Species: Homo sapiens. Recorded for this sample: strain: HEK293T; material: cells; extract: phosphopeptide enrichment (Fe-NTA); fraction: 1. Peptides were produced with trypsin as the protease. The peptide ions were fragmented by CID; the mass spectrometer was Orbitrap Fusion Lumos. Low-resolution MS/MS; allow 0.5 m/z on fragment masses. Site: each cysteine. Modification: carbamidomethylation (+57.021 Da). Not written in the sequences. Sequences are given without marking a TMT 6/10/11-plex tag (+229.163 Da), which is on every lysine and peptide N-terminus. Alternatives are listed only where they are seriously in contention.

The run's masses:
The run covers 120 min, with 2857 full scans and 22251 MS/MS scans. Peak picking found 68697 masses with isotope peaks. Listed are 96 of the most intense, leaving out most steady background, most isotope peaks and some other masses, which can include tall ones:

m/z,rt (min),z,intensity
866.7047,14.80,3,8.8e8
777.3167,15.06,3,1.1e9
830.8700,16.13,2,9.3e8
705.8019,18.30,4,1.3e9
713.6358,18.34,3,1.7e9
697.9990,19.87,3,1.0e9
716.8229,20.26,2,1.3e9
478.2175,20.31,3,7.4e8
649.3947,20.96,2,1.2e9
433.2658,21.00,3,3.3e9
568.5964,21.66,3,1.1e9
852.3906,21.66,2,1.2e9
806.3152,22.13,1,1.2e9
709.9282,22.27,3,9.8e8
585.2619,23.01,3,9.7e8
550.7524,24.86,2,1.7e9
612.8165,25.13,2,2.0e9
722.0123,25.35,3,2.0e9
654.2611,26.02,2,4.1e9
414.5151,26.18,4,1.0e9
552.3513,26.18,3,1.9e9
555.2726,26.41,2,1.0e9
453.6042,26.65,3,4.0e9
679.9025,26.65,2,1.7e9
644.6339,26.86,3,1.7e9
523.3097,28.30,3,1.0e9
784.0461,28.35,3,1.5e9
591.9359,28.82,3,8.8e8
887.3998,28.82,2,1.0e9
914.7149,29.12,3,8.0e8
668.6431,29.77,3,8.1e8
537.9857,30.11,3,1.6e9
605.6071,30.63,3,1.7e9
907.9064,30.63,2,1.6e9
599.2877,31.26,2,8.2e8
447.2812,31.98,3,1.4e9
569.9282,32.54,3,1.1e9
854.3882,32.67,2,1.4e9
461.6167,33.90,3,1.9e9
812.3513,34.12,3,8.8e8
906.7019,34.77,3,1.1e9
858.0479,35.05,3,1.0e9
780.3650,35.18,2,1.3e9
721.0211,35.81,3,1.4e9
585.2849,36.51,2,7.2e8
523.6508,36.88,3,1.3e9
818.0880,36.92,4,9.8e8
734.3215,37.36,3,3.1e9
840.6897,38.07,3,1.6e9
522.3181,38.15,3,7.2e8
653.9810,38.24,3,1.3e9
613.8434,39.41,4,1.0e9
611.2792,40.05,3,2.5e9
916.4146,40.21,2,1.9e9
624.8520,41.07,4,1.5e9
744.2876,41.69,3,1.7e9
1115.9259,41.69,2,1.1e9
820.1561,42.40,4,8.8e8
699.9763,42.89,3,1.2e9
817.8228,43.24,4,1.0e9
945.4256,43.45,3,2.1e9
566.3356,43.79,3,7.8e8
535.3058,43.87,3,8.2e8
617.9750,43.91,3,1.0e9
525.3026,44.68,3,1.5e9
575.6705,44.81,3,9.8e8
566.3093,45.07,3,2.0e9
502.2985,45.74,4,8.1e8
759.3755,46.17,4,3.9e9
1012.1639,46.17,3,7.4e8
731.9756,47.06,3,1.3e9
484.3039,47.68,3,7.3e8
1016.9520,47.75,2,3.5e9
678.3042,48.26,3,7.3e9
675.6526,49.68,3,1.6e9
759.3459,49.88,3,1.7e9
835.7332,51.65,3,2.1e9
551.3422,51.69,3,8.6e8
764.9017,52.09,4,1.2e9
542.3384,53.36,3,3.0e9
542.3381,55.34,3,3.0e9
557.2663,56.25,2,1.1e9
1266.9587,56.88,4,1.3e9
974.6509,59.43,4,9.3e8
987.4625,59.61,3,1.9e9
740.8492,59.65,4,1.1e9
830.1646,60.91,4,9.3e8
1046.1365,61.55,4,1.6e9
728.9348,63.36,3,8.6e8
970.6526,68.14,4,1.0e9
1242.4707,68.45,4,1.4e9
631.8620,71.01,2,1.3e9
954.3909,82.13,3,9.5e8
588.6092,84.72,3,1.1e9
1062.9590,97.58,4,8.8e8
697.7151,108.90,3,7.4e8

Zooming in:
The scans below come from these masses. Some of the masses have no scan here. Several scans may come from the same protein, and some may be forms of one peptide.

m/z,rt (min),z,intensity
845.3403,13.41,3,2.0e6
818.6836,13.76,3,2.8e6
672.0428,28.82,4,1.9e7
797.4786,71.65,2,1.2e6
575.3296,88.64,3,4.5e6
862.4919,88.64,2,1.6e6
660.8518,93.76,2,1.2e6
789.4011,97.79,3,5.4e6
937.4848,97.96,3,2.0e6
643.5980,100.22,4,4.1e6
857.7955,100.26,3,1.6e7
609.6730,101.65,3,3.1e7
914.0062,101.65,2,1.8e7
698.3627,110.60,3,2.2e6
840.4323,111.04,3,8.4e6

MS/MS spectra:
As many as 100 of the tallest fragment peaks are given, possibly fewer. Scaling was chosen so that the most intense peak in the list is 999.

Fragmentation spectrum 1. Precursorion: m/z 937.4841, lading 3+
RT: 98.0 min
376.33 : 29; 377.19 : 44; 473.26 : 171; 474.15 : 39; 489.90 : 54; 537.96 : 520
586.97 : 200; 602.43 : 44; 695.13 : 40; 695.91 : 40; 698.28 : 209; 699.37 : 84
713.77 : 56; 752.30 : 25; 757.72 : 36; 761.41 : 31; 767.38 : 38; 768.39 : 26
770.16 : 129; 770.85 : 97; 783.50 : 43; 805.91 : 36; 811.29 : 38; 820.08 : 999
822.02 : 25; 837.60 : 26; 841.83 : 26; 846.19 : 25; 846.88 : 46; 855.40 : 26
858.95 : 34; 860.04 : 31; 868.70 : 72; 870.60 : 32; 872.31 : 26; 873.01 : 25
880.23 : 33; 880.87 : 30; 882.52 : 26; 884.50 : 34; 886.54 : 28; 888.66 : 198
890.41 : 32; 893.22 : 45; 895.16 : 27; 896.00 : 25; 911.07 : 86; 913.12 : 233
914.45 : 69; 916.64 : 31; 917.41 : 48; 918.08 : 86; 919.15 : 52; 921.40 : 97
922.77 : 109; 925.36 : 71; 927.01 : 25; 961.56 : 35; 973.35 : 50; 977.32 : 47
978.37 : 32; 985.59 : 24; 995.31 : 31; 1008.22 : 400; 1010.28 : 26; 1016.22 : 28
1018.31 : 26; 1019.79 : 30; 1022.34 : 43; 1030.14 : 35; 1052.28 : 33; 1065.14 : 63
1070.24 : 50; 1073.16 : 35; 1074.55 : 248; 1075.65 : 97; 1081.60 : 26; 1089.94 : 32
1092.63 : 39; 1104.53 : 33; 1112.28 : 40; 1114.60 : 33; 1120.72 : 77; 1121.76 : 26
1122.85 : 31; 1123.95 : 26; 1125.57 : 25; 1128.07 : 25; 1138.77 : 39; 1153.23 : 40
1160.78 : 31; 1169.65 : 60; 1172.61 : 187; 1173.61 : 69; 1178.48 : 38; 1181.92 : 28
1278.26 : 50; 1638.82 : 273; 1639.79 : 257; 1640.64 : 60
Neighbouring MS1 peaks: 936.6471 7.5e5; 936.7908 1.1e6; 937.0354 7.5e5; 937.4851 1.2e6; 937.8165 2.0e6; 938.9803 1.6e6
Marked peaks: 376.33 = y1 +K, 473.26 = y2 +P, 698.28 = y4 +PQ, 1172.61 = y8, 586.97 = y8++, 1052.28 = y16++, 770.16 = b11++, 1638.82 = b12 +V, 820.08 = b12++, 767.38 = y5-H3PO4, 1074.55 = y8-H3PO4, 1112.28 = y18-H3PO4++, 1008.22 = b16-H3PO4++, 1120.72 = b18-H3PO4++, 537.96 = y8-H3PO4++ or b7++, 474.15 = y2 13C, 699.37 = y4 13C, 1639.79 = b12 13C
Sequence: MESMNRPYTSLVPPLS(ph)PQPK
Reliability: secure
Protein: Ras-associated and pleckstrin homology domains-containing protein 1 (RAPH1, Q70E73)

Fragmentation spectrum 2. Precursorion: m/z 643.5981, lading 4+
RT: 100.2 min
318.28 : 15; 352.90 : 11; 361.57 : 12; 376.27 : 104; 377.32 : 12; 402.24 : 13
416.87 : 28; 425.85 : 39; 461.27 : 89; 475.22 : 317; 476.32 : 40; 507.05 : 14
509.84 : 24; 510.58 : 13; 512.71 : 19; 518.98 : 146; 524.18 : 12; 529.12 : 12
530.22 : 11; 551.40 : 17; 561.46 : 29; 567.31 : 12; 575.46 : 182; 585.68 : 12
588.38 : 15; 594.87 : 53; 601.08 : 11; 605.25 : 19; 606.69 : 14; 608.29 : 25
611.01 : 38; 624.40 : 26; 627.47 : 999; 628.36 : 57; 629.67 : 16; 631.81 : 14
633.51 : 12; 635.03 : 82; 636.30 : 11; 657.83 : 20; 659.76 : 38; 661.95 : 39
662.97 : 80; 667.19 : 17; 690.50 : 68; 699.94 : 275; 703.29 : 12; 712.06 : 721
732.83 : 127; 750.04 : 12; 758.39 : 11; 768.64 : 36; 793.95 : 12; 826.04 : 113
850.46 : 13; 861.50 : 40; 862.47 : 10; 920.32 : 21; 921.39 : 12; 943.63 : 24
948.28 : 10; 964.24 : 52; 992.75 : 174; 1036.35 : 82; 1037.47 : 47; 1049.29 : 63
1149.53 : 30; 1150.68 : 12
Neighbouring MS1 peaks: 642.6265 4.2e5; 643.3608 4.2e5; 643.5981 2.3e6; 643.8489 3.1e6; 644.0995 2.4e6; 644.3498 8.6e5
Marked peaks: 376.27 = y1 +K, 475.22 = y2 +V, 712.06 = y10++, 768.64 = y11++ +I, 826.04 = y12++ +D, 861.50 = y13++ +A, 635.03 = b3 +NYQ, 461.27 = b6++ +SQA, 1036.35 = b7 +D, 518.98 = b7++, 1149.53 = b8 +I, 575.46 = b8++, 992.75 = b15++, 627.47 = y4-H2O, 662.97 = y10-H3PO4++, 943.63 = b15-H3PO4++, 377.32 = y1 13C, 476.32 = y2 13C, 1037.47 = b7 13C, 1150.68 = b8 13C
Sequence: NYQSQADIPIRS(ph)PFGIVK
Reliability: secure
Protein: Zinc finger protein 638 (ZNF638, Q14966)

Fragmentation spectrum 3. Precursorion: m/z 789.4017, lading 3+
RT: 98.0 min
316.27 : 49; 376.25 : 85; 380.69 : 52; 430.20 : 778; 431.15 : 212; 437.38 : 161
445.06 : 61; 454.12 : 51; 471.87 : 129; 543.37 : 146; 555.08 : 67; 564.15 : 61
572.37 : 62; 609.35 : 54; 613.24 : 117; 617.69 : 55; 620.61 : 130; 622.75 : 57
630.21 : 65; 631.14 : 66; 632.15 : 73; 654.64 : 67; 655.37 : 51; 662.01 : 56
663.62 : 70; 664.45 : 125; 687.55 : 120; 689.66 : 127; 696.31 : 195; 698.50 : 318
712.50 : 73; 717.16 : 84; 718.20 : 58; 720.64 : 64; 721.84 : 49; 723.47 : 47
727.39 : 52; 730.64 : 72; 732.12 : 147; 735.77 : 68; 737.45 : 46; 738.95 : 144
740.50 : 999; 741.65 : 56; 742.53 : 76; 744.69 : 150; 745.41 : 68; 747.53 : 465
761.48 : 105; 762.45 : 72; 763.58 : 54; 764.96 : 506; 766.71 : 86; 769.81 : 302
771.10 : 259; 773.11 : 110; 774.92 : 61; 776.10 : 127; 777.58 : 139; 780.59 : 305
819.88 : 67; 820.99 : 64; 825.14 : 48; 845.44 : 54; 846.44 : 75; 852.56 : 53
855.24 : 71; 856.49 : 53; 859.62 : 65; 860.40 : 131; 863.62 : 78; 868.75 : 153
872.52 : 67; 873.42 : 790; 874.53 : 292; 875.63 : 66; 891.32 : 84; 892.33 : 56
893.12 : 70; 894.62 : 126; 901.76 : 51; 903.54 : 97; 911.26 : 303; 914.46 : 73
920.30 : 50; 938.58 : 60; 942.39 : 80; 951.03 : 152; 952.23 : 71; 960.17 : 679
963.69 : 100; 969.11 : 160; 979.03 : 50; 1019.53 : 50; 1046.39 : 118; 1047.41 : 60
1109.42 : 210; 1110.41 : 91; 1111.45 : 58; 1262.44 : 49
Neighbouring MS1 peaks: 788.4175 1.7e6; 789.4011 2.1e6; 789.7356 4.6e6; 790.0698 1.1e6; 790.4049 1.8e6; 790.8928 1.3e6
Marked peaks: 430.20 = y4, 543.37 = y5 +L, 630.21 = y6 +S, 717.16 = y7 +S, 845.44 = y8 +Q, 942.39 = y9 +P, 471.87 = y9++, 1109.42 = y10 +S(ph), 655.37 = y12++ +SL, 747.53 = y14++ +PS, 445.06 = b3 +GGT, 873.42 = b7, 761.48 = b13++, 969.11 = b17++, 903.54 = b16-H2O++, 960.17 = b17-H2O++, 613.24 = b5 or y6-NH3, 698.50 = y14-H3PO4++ or y13++, 431.15 = y4 13C, 874.53 = b7 13C, 1110.41 = y10 13C
Sequence: GGTPAFLPSSLS(ph)PQSSLPASR
Reliability: probable
Other candidates: GGTPAFLPSS(ph)LSPQSSLPASR [outside chance]
Protein: PDZ and LIM domain protein 2 (PDLIM2, Q96JY6)

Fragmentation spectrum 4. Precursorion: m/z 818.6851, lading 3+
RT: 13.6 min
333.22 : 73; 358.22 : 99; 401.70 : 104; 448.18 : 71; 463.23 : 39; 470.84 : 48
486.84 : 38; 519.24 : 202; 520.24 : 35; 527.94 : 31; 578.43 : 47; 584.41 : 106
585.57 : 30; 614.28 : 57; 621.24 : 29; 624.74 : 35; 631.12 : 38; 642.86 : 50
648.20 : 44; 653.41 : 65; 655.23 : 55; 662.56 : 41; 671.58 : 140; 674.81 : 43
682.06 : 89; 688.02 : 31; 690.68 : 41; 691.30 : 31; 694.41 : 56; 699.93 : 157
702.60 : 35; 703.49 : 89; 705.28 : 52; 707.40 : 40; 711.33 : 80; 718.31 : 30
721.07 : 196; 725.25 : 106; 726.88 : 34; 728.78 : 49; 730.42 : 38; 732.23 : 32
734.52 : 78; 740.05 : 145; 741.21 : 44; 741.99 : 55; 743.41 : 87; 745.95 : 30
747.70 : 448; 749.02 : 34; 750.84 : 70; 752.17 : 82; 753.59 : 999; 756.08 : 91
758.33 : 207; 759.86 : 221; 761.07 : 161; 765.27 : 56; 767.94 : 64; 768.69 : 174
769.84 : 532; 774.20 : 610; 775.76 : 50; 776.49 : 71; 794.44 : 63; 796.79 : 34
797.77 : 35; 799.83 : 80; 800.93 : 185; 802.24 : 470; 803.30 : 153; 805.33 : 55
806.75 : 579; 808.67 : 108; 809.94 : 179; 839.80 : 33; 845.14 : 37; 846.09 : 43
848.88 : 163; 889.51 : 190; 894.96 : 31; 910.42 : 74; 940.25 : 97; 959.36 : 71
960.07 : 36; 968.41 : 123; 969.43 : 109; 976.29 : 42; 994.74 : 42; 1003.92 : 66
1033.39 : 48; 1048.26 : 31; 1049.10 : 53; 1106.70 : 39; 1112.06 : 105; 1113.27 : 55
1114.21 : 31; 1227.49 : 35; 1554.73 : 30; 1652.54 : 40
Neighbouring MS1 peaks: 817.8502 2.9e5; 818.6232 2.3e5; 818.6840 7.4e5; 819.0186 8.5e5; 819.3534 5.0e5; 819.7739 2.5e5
Marked peaks: 333.22 = y3 +TGR, 448.18 = y4 +D, 519.24 = y5 +A, 648.20 = y6 +E, 705.28 = y7 +G, 802.24 = y8 +P, 401.70 = y8++, 889.51 = y9 +S, 976.29 = y10 +S, 1033.39 = y11 +G, 743.41 = y17++, 848.88 = y20++ +PGG, 1049.10 = y24++, 358.22 = b1 +Q, 584.41 = b3 +PE, 671.58 = b4 +S, 758.33 = b5 +S, 711.33 = b14++, 740.05 = b15++ +G, 1652.54 = b17 +SS, 968.41 = b20++ +PGE, 1003.92 = b21++ +A, 1112.06 = b23++ +DT, 694.41 = y17-H3PO4++, 799.83 = y20-H3PO4++, 653.41 = b4-H2O, 774.20 = b16-H2O++, 1554.73 = b17-H3PO4, 520.24 = y5 13C, 585.57 = b3 13C, 803.30 = y8 13C
Sequence: QPESSPGGGS(ph)GGGGGSSPGEADTGR
Reliability: favoured
Other candidates: QPESSPGGGSGGGGGS(ph)SPGEADTGR [outside chance]
Protein: Homeobox protein engrailed-2 (EN2, P19622)

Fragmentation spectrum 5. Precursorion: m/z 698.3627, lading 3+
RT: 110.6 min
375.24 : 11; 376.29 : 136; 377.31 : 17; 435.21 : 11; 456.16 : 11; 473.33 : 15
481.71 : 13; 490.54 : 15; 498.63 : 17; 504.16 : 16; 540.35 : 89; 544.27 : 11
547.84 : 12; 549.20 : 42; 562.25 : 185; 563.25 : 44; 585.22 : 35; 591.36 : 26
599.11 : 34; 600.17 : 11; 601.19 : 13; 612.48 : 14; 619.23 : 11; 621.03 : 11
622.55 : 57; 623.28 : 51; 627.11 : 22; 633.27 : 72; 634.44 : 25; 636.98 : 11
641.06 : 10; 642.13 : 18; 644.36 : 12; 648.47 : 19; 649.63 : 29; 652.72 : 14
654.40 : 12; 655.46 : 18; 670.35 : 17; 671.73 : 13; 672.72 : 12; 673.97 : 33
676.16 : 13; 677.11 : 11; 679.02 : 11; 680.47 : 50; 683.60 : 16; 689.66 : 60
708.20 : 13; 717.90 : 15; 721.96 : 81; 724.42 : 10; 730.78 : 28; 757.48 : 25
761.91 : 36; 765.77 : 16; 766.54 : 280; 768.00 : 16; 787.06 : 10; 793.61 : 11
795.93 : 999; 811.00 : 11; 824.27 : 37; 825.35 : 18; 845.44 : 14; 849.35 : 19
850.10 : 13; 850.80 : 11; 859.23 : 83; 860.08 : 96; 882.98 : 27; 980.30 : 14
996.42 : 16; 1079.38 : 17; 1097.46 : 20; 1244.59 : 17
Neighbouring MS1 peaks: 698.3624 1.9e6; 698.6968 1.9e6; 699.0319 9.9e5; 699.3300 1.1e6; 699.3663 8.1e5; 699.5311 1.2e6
Marked peaks: 376.29 = y1 +K, 562.25 = y2 +W, 633.27 = y3 +A, 824.27 = b5, 549.20 = b8++ +SSV, 730.78 = b11++ +FSE, 766.54 = b12++ +A, 859.23 = b13++ +W, 540.35 = b8-H2O++, 721.96 = b11-H2O++, 757.48 = b12-H2O++, 377.31 = y1 13C, 563.25 = y2 13C, 634.44 = y3 13C, 825.35 = b5 13C
Sequence: SQS(ph)IVSSVFSEAWK
Reliability: uncertain
Other candidates: S(ph)QSIVSSVFSEAWK [outside chance]; SQSIVS(ph)SVFSEAWK [outside chance]
Protein: Ras-associated and pleckstrin homology domains-containing protein 1 (RAPH1, Q70E73)

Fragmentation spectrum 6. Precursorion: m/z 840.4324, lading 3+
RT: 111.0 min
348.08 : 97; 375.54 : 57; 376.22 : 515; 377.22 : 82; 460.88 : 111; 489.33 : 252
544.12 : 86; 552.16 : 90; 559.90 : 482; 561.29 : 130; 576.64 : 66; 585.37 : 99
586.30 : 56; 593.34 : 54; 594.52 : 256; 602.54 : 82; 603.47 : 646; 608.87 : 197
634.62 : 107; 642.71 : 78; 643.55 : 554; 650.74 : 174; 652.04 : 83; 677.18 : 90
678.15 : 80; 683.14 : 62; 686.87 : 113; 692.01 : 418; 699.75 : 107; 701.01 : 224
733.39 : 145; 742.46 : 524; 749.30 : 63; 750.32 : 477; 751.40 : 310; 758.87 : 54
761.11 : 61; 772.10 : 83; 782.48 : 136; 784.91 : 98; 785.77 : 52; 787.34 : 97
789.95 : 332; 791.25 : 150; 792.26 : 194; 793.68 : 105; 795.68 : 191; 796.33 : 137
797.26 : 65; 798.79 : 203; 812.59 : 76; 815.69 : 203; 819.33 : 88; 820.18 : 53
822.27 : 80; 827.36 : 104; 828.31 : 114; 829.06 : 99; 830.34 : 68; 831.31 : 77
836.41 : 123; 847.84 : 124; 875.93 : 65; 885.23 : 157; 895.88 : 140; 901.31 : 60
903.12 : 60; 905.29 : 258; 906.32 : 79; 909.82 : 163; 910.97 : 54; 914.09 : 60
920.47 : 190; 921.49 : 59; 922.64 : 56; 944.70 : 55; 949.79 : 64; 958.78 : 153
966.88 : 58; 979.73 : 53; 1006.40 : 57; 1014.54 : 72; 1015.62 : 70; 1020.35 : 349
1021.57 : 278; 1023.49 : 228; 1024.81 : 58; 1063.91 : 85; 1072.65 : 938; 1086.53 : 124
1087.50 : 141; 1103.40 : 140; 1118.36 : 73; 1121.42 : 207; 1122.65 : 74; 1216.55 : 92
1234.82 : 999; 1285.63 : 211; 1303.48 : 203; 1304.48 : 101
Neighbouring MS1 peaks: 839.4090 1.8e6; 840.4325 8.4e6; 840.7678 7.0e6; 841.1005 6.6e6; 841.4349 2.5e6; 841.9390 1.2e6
Marked peaks: 376.22 = y1 +K, 489.33 = y2 +I, 603.47 = y3 +N, 920.47 = y6 +LGF, 460.88 = y6++, 559.90 = y8++ +PT, 1285.63 = y9 +S(ph), 643.55 = y9++, 699.75 = y10++ +I, 677.18 = b4, 792.26 = b5 +D, 905.29 = b6 +I, 1020.35 = b7 +D, 1121.42 = b8 +T, 1072.65 = b17++, 585.37 = y3-H2O, 733.39 = y4-NH3, 594.52 = y9-H3PO4++, 758.87 = y12-H3PO4++, 1103.40 = b8-H2O, 608.87 = b9-H2O++, 836.41 = b14-H3PO4++, 909.82 = b15-H3PO4++, 966.88 = b16-H3PO4++, 750.32 = y4 or y11++, 906.32 = b6 13C, 921.49 = y6 13C
Sequence: FNGEDIDTIS(ph)PTLGFNIK
Reliability: secure
Protein: ADP-ribosylation factor-like protein 2 (ARL2, P36404)

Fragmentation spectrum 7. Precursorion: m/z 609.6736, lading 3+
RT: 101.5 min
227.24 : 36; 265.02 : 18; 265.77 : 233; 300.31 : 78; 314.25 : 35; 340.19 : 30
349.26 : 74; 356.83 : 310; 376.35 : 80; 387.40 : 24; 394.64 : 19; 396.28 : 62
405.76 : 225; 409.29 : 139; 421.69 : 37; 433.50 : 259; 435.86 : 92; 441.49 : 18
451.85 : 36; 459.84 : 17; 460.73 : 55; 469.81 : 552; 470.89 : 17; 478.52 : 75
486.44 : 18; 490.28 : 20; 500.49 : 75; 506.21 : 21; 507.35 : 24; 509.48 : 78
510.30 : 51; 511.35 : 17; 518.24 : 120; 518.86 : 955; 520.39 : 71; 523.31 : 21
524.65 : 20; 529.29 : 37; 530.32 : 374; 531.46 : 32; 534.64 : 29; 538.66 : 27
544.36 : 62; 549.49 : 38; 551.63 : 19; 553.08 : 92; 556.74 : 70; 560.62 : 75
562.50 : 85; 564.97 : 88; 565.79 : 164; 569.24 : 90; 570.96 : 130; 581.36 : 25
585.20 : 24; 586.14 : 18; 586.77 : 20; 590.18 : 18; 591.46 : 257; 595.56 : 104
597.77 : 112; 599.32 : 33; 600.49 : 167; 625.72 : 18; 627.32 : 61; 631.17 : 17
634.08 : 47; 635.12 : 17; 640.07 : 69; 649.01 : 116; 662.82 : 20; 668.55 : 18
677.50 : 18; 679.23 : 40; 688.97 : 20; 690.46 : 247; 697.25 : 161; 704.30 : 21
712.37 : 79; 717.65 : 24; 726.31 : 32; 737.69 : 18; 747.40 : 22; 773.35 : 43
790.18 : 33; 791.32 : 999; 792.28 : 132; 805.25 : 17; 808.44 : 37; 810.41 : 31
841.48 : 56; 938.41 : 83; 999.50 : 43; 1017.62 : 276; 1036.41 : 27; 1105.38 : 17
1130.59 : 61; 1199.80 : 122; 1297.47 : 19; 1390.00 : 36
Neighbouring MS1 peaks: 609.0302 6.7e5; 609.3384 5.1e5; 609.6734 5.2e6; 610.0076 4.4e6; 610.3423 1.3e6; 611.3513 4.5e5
Marked peaks: 376.35 = y1 +K, 433.50 = y2 +G, 530.32 = y3 +P, 265.77 = y3++, 697.25 = y4 +S(ph), 810.41 = y5 +L, 405.76 = y5++, 1036.41 = y7 +PE, 518.86 = y7++, 569.24 = y8++ +T, 690.46 = b4, 791.32 = b5 +T, 1017.62 = b7 +PE, 1130.59 = b8 +L, 565.79 = b8++, 599.32 = y4-H3PO4, 300.31 = y4-H3PO4++, 712.37 = y5-H3PO4, 356.83 = y5-H3PO4++, 841.48 = y6-H3PO4, 938.41 = y7-H3PO4, 520.39 = y8-H3PO4++, 435.86 = b6-H2O++, 1199.80 = b9-H3PO4, 600.49 = b9-H3PO4++, 649.01 = b10-H3PO4++, 549.49 = a3, 469.81 = y7-H3PO4++ or y6++, 531.46 = y3 13C, 792.28 = b5 13C
Sequence: TFVLTPELS(ph)PGK
Reliability: secure
Protein: Mdm2-binding protein (MTBP, Q96DY7)

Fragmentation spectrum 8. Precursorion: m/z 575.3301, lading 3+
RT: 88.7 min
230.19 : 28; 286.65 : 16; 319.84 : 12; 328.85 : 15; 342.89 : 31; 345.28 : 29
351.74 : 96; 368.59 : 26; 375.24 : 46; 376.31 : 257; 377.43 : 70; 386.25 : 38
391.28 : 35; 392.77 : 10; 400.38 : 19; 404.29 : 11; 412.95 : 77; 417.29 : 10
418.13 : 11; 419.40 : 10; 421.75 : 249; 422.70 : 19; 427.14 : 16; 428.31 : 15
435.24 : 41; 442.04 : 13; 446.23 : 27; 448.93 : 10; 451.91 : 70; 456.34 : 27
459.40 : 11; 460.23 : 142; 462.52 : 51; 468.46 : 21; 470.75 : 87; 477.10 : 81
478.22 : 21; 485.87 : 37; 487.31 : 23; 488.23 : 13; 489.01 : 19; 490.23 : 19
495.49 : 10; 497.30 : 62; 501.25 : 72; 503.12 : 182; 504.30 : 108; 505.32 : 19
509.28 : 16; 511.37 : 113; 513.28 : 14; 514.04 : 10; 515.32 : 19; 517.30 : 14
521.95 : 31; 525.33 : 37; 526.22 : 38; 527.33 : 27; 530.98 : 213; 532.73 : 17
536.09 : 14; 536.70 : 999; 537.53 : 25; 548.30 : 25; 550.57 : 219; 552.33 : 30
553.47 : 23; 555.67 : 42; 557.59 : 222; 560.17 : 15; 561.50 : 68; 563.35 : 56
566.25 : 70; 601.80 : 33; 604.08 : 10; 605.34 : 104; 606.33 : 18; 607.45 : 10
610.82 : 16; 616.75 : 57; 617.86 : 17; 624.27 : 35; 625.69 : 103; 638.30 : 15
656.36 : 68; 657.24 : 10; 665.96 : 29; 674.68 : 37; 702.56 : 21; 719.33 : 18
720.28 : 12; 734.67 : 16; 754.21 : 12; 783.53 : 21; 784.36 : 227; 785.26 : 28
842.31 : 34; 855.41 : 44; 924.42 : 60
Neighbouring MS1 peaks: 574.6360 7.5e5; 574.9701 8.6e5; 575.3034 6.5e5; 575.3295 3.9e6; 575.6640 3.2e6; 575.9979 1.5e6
Marked peaks: 376.31 = y1 +K, 605.34 = y3 +TQ, 351.74 = y4++ +P, 435.24 = y5++ +S(ph), 470.75 = y6++ +A, 456.34 = b2 +IL, 656.36 = b4 +SL, 784.36 = b5 +Q, 855.41 = b6 +A, 386.25 = y5-H3PO4++, 421.75 = y6-H3PO4++, 485.87 = y7-H3PO4++, 525.33 = b3-H2O, 511.37 = b8-H3PO4++, 625.69 = b10-H3PO4++ or y9-H2O++, 377.43 = y1 13C, 606.33 = y3 13C, 657.24 = b4 13C, 785.26 = b5 13C
Sequence: ILSLQAS(ph)PTQK
Reliability: secure
Protein: Transcription initiation factor TFIID subunit 4B (TAF4B, Q92750)

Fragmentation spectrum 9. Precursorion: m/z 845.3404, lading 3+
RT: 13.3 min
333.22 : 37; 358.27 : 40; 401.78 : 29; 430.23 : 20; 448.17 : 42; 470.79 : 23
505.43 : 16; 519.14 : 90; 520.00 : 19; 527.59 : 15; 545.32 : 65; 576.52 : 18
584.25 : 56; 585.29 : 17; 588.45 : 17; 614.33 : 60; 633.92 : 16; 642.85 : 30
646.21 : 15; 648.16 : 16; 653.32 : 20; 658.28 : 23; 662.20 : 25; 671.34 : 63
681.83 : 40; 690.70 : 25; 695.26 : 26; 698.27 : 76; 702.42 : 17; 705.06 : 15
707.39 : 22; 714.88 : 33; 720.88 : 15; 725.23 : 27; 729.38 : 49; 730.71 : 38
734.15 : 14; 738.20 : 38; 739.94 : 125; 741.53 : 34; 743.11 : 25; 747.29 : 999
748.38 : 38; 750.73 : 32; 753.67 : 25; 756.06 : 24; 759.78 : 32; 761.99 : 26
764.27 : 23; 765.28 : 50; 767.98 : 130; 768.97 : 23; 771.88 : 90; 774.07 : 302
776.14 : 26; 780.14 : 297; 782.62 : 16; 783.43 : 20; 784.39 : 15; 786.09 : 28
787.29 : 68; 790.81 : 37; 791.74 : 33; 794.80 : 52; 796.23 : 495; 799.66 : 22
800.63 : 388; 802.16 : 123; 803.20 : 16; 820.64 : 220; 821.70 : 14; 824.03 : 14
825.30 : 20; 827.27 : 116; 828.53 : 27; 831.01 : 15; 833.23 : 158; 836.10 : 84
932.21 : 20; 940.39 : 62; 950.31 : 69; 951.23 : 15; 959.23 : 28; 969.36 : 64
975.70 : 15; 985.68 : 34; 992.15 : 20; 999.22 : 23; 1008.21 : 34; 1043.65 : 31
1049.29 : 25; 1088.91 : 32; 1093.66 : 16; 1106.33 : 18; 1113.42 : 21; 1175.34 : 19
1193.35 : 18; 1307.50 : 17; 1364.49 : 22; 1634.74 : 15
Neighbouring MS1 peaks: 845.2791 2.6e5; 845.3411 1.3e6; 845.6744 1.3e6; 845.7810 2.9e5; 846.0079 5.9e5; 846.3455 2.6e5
Marked peaks: 333.22 = y3 +TGR, 448.17 = y4 +D, 519.14 = y5 +A, 802.16 = y8 +PGE, 969.36 = y9 +S(ph), 1113.42 = y11 +GS, 614.33 = y13++ +GG, 642.85 = y14++ +G, 714.88 = y16++ +SG, 771.88 = y18++ +GG, 800.63 = y19++ +G, 1088.91 = y24++, 358.27 = b1 +Q, 584.25 = b3 +PE, 1049.29 = b8, 1307.50 = b12, 1364.49 = b13 +G, 739.94 = b15++ +GG, 783.43 = b16++ +S, 690.70 = b15-H3PO4++, 730.71 = b15-H2O++, 774.07 = b16-H2O++, 520.00 = y5 13C, 585.29 = b3 13C, 803.20 = y8 13C
Sequence: QPESS(ph)PGGGSGGGGGSS(ph)PGEADTGR
Reliability: probable
Other candidates: QPES(ph)SPGGGSGGGGGSS(ph)PGEADTGR [outside chance]
Protein: Homeobox protein engrailed-2 (EN2, P19622)

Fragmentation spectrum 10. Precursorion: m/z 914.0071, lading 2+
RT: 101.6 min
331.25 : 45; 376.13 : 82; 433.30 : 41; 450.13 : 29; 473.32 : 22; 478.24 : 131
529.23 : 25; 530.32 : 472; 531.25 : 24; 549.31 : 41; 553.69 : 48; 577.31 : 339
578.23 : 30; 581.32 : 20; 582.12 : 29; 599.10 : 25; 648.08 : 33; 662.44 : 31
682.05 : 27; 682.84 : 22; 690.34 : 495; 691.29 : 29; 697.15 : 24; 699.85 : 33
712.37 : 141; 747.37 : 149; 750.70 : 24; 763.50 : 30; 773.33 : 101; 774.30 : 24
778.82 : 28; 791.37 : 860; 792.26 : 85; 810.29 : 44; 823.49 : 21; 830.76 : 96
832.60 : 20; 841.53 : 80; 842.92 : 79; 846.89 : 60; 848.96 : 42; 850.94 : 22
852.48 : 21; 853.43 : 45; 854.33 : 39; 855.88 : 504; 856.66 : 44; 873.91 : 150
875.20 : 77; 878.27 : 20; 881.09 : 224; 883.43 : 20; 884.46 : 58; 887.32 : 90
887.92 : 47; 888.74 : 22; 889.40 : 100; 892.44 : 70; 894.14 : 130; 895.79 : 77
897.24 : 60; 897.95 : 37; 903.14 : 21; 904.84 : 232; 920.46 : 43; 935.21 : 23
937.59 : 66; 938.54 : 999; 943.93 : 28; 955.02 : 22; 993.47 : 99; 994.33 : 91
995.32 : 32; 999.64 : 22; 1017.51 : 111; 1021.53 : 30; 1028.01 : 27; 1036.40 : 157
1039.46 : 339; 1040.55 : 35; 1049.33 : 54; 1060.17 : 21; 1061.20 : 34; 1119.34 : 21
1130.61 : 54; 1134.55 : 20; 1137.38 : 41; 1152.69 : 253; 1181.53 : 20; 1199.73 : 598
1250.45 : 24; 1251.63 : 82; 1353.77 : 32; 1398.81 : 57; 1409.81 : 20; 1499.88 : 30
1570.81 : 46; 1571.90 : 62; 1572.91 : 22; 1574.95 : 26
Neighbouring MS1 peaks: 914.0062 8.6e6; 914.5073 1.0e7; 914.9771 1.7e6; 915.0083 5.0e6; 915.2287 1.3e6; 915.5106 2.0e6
The same neutral mass as scan 7, at another charge and at about the same time. Recurring here: scan 7's b5, b7, b8, y1, y2, y3, y5 and y7.
Marked peaks: 376.13 = y1 +K, 433.30 = y2 +G, 530.32 = y3 +P, 810.29 = y5 +LS(ph), 1036.40 = y7 +PE, 331.25 = b1 +T, 478.24 = b2 +F, 577.31 = b3 +V, 690.34 = b4 +L, 791.37 = b5 +T, 1017.51 = b7 +PE, 1130.61 = b8 +L, 712.37 = y5-H3PO4, 841.53 = y6-H3PO4, 938.54 = y7-H3PO4, 1039.46 = y8-H3PO4, 1152.69 = y9-H3PO4, 1251.63 = y10-H3PO4, 1398.81 = y11-H3PO4, 699.85 = y11-H3PO4++, 773.33 = b5-H2O, 1199.73 = b9-H3PO4, 1353.77 = b11-H3PO4, 450.13 = a2, 549.31 = a3, 662.44 = a4, 763.50 = a5, 904.84 = precursor-H2O++, 531.25 = y3 13C, 578.23 = b3 13C, 691.29 = b4 13C, 774.30 = b5-H2O 13C, 792.26 = b5 13C, 1040.55 = y8-H3PO4 13C
Sequence: TFVLTPELS(ph)PGK
Reliability: secure
Protein: Mdm2-binding protein (MTBP, Q96DY7)

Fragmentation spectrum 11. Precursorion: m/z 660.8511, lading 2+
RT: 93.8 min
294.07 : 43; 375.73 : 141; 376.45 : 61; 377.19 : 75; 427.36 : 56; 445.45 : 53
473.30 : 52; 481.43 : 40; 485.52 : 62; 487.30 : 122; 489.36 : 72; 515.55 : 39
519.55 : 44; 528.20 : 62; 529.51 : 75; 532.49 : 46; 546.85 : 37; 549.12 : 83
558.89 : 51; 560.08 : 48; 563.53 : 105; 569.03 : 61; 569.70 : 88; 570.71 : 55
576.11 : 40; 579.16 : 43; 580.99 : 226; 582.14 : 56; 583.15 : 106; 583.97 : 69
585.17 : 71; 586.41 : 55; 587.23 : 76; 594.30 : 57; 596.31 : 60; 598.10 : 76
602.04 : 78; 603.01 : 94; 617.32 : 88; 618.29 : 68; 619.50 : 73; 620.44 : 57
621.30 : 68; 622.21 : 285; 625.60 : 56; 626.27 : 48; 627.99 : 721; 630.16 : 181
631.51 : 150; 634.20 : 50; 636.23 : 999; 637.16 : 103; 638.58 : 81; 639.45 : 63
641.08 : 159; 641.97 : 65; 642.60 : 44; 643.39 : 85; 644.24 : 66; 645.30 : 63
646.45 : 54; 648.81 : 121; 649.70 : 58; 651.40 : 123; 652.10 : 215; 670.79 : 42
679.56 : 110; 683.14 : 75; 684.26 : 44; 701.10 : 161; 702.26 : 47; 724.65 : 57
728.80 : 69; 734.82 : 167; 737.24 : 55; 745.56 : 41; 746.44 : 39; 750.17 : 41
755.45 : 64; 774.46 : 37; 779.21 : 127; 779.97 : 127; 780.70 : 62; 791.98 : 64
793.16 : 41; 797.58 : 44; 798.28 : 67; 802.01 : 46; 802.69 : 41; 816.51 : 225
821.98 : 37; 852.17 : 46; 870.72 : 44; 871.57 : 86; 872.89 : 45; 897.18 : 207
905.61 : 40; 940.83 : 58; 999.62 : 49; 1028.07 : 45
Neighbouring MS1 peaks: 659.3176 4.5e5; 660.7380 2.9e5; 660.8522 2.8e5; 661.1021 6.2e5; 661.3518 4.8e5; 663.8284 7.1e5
Marked peaks: none made
Sequence: no confident match

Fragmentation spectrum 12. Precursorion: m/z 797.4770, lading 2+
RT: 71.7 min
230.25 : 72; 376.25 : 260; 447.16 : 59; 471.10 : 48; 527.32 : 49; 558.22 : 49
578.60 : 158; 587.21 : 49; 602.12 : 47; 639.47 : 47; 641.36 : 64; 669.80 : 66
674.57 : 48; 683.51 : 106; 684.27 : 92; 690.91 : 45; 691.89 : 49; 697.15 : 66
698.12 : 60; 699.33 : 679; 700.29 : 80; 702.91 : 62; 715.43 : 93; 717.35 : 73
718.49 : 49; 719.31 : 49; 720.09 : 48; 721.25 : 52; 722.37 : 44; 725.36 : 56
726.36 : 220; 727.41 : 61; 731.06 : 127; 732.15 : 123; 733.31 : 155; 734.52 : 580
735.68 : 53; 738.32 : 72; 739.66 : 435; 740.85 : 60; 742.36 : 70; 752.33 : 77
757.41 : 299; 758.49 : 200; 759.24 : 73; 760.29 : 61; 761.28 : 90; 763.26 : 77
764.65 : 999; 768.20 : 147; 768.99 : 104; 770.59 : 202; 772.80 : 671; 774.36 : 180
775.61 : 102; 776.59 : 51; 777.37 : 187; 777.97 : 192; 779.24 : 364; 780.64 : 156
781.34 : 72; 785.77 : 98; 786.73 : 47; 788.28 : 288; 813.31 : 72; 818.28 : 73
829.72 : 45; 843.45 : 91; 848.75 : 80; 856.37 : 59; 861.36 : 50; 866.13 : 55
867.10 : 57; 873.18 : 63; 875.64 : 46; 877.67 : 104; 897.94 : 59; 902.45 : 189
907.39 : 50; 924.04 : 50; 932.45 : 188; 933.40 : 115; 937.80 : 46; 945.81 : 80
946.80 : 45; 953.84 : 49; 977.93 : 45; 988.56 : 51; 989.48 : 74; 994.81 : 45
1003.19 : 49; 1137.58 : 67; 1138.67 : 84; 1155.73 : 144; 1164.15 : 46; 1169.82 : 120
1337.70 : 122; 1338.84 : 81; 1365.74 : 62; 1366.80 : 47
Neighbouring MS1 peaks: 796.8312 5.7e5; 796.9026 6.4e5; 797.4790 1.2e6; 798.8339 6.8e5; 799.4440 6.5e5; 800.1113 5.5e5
Marked peaks: 376.25 = y1 +K, 527.32 = b3 +ALI, 683.51 = b4 +R, 770.59 = b5 +S, 726.36 = y5-H3PO4, 788.28 = precursor-H2O++
Sequence: ALIRSPS(ph)LAK
Reliability: favoured
Other candidates: ALIRS(ph)PSLAK [outside chance]
Protein: Low density lipoprotein receptor adapter protein 1 (LDLRAP1, Q5SW96)

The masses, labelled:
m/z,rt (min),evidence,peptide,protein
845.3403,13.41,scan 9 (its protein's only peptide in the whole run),QPESS(ph)PGGGSGGGGGSS(ph)PGEADTGR (site uncertain),EN2 (rests on one peptide)
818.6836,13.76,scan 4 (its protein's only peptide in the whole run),QPESSPGGGS(ph)GGGGGSSPGEADTGR (site uncertain),EN2 (rests on one peptide)
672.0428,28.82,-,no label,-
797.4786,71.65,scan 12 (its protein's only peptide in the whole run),ALIRSPS(ph)LAK (site uncertain),LDLRAP1 (rests on one peptide)
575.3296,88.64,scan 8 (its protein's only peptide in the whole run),ILSLQAS(ph)PTQK,TAF4B (rests on one peptide)
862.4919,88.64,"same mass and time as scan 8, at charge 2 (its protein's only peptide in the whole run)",ILSLQAS(ph)PTQK,TAF4B (rests on one peptide)
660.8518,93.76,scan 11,no label,-
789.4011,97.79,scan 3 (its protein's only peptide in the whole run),GGTPAFLPSSLS(ph)PQSSLPASR (site uncertain),PDLIM2 (rests on one peptide)
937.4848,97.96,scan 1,MESMNRPYTSLVPPLS(ph)PQPK,RAPH1
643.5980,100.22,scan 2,NYQSQADIPIRS(ph)PFGIVK,ZNF638
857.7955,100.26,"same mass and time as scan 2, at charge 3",NYQSQADIPIRS(ph)PFGIVK,ZNF638
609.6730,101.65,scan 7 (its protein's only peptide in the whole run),TFVLTPELS(ph)PGK,MTBP (rests on one peptide)
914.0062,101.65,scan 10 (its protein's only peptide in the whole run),TFVLTPELS(ph)PGK,MTBP (rests on one peptide)
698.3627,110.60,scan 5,SQS(ph)IVSSVFSEAWK (site uncertain),RAPH1
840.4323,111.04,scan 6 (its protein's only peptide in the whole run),FNGEDIDTIS(ph)PTLGFNIK,ARL2 (rests on one peptide)

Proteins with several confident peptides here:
- Scans 1 and 5: 2 peptides of Ras-associated and pleckstrin homology domains-containing protein 1 (RAPH1, Q70E73). These scans cover residues 569-582 and 595-614 of its 1250 residues.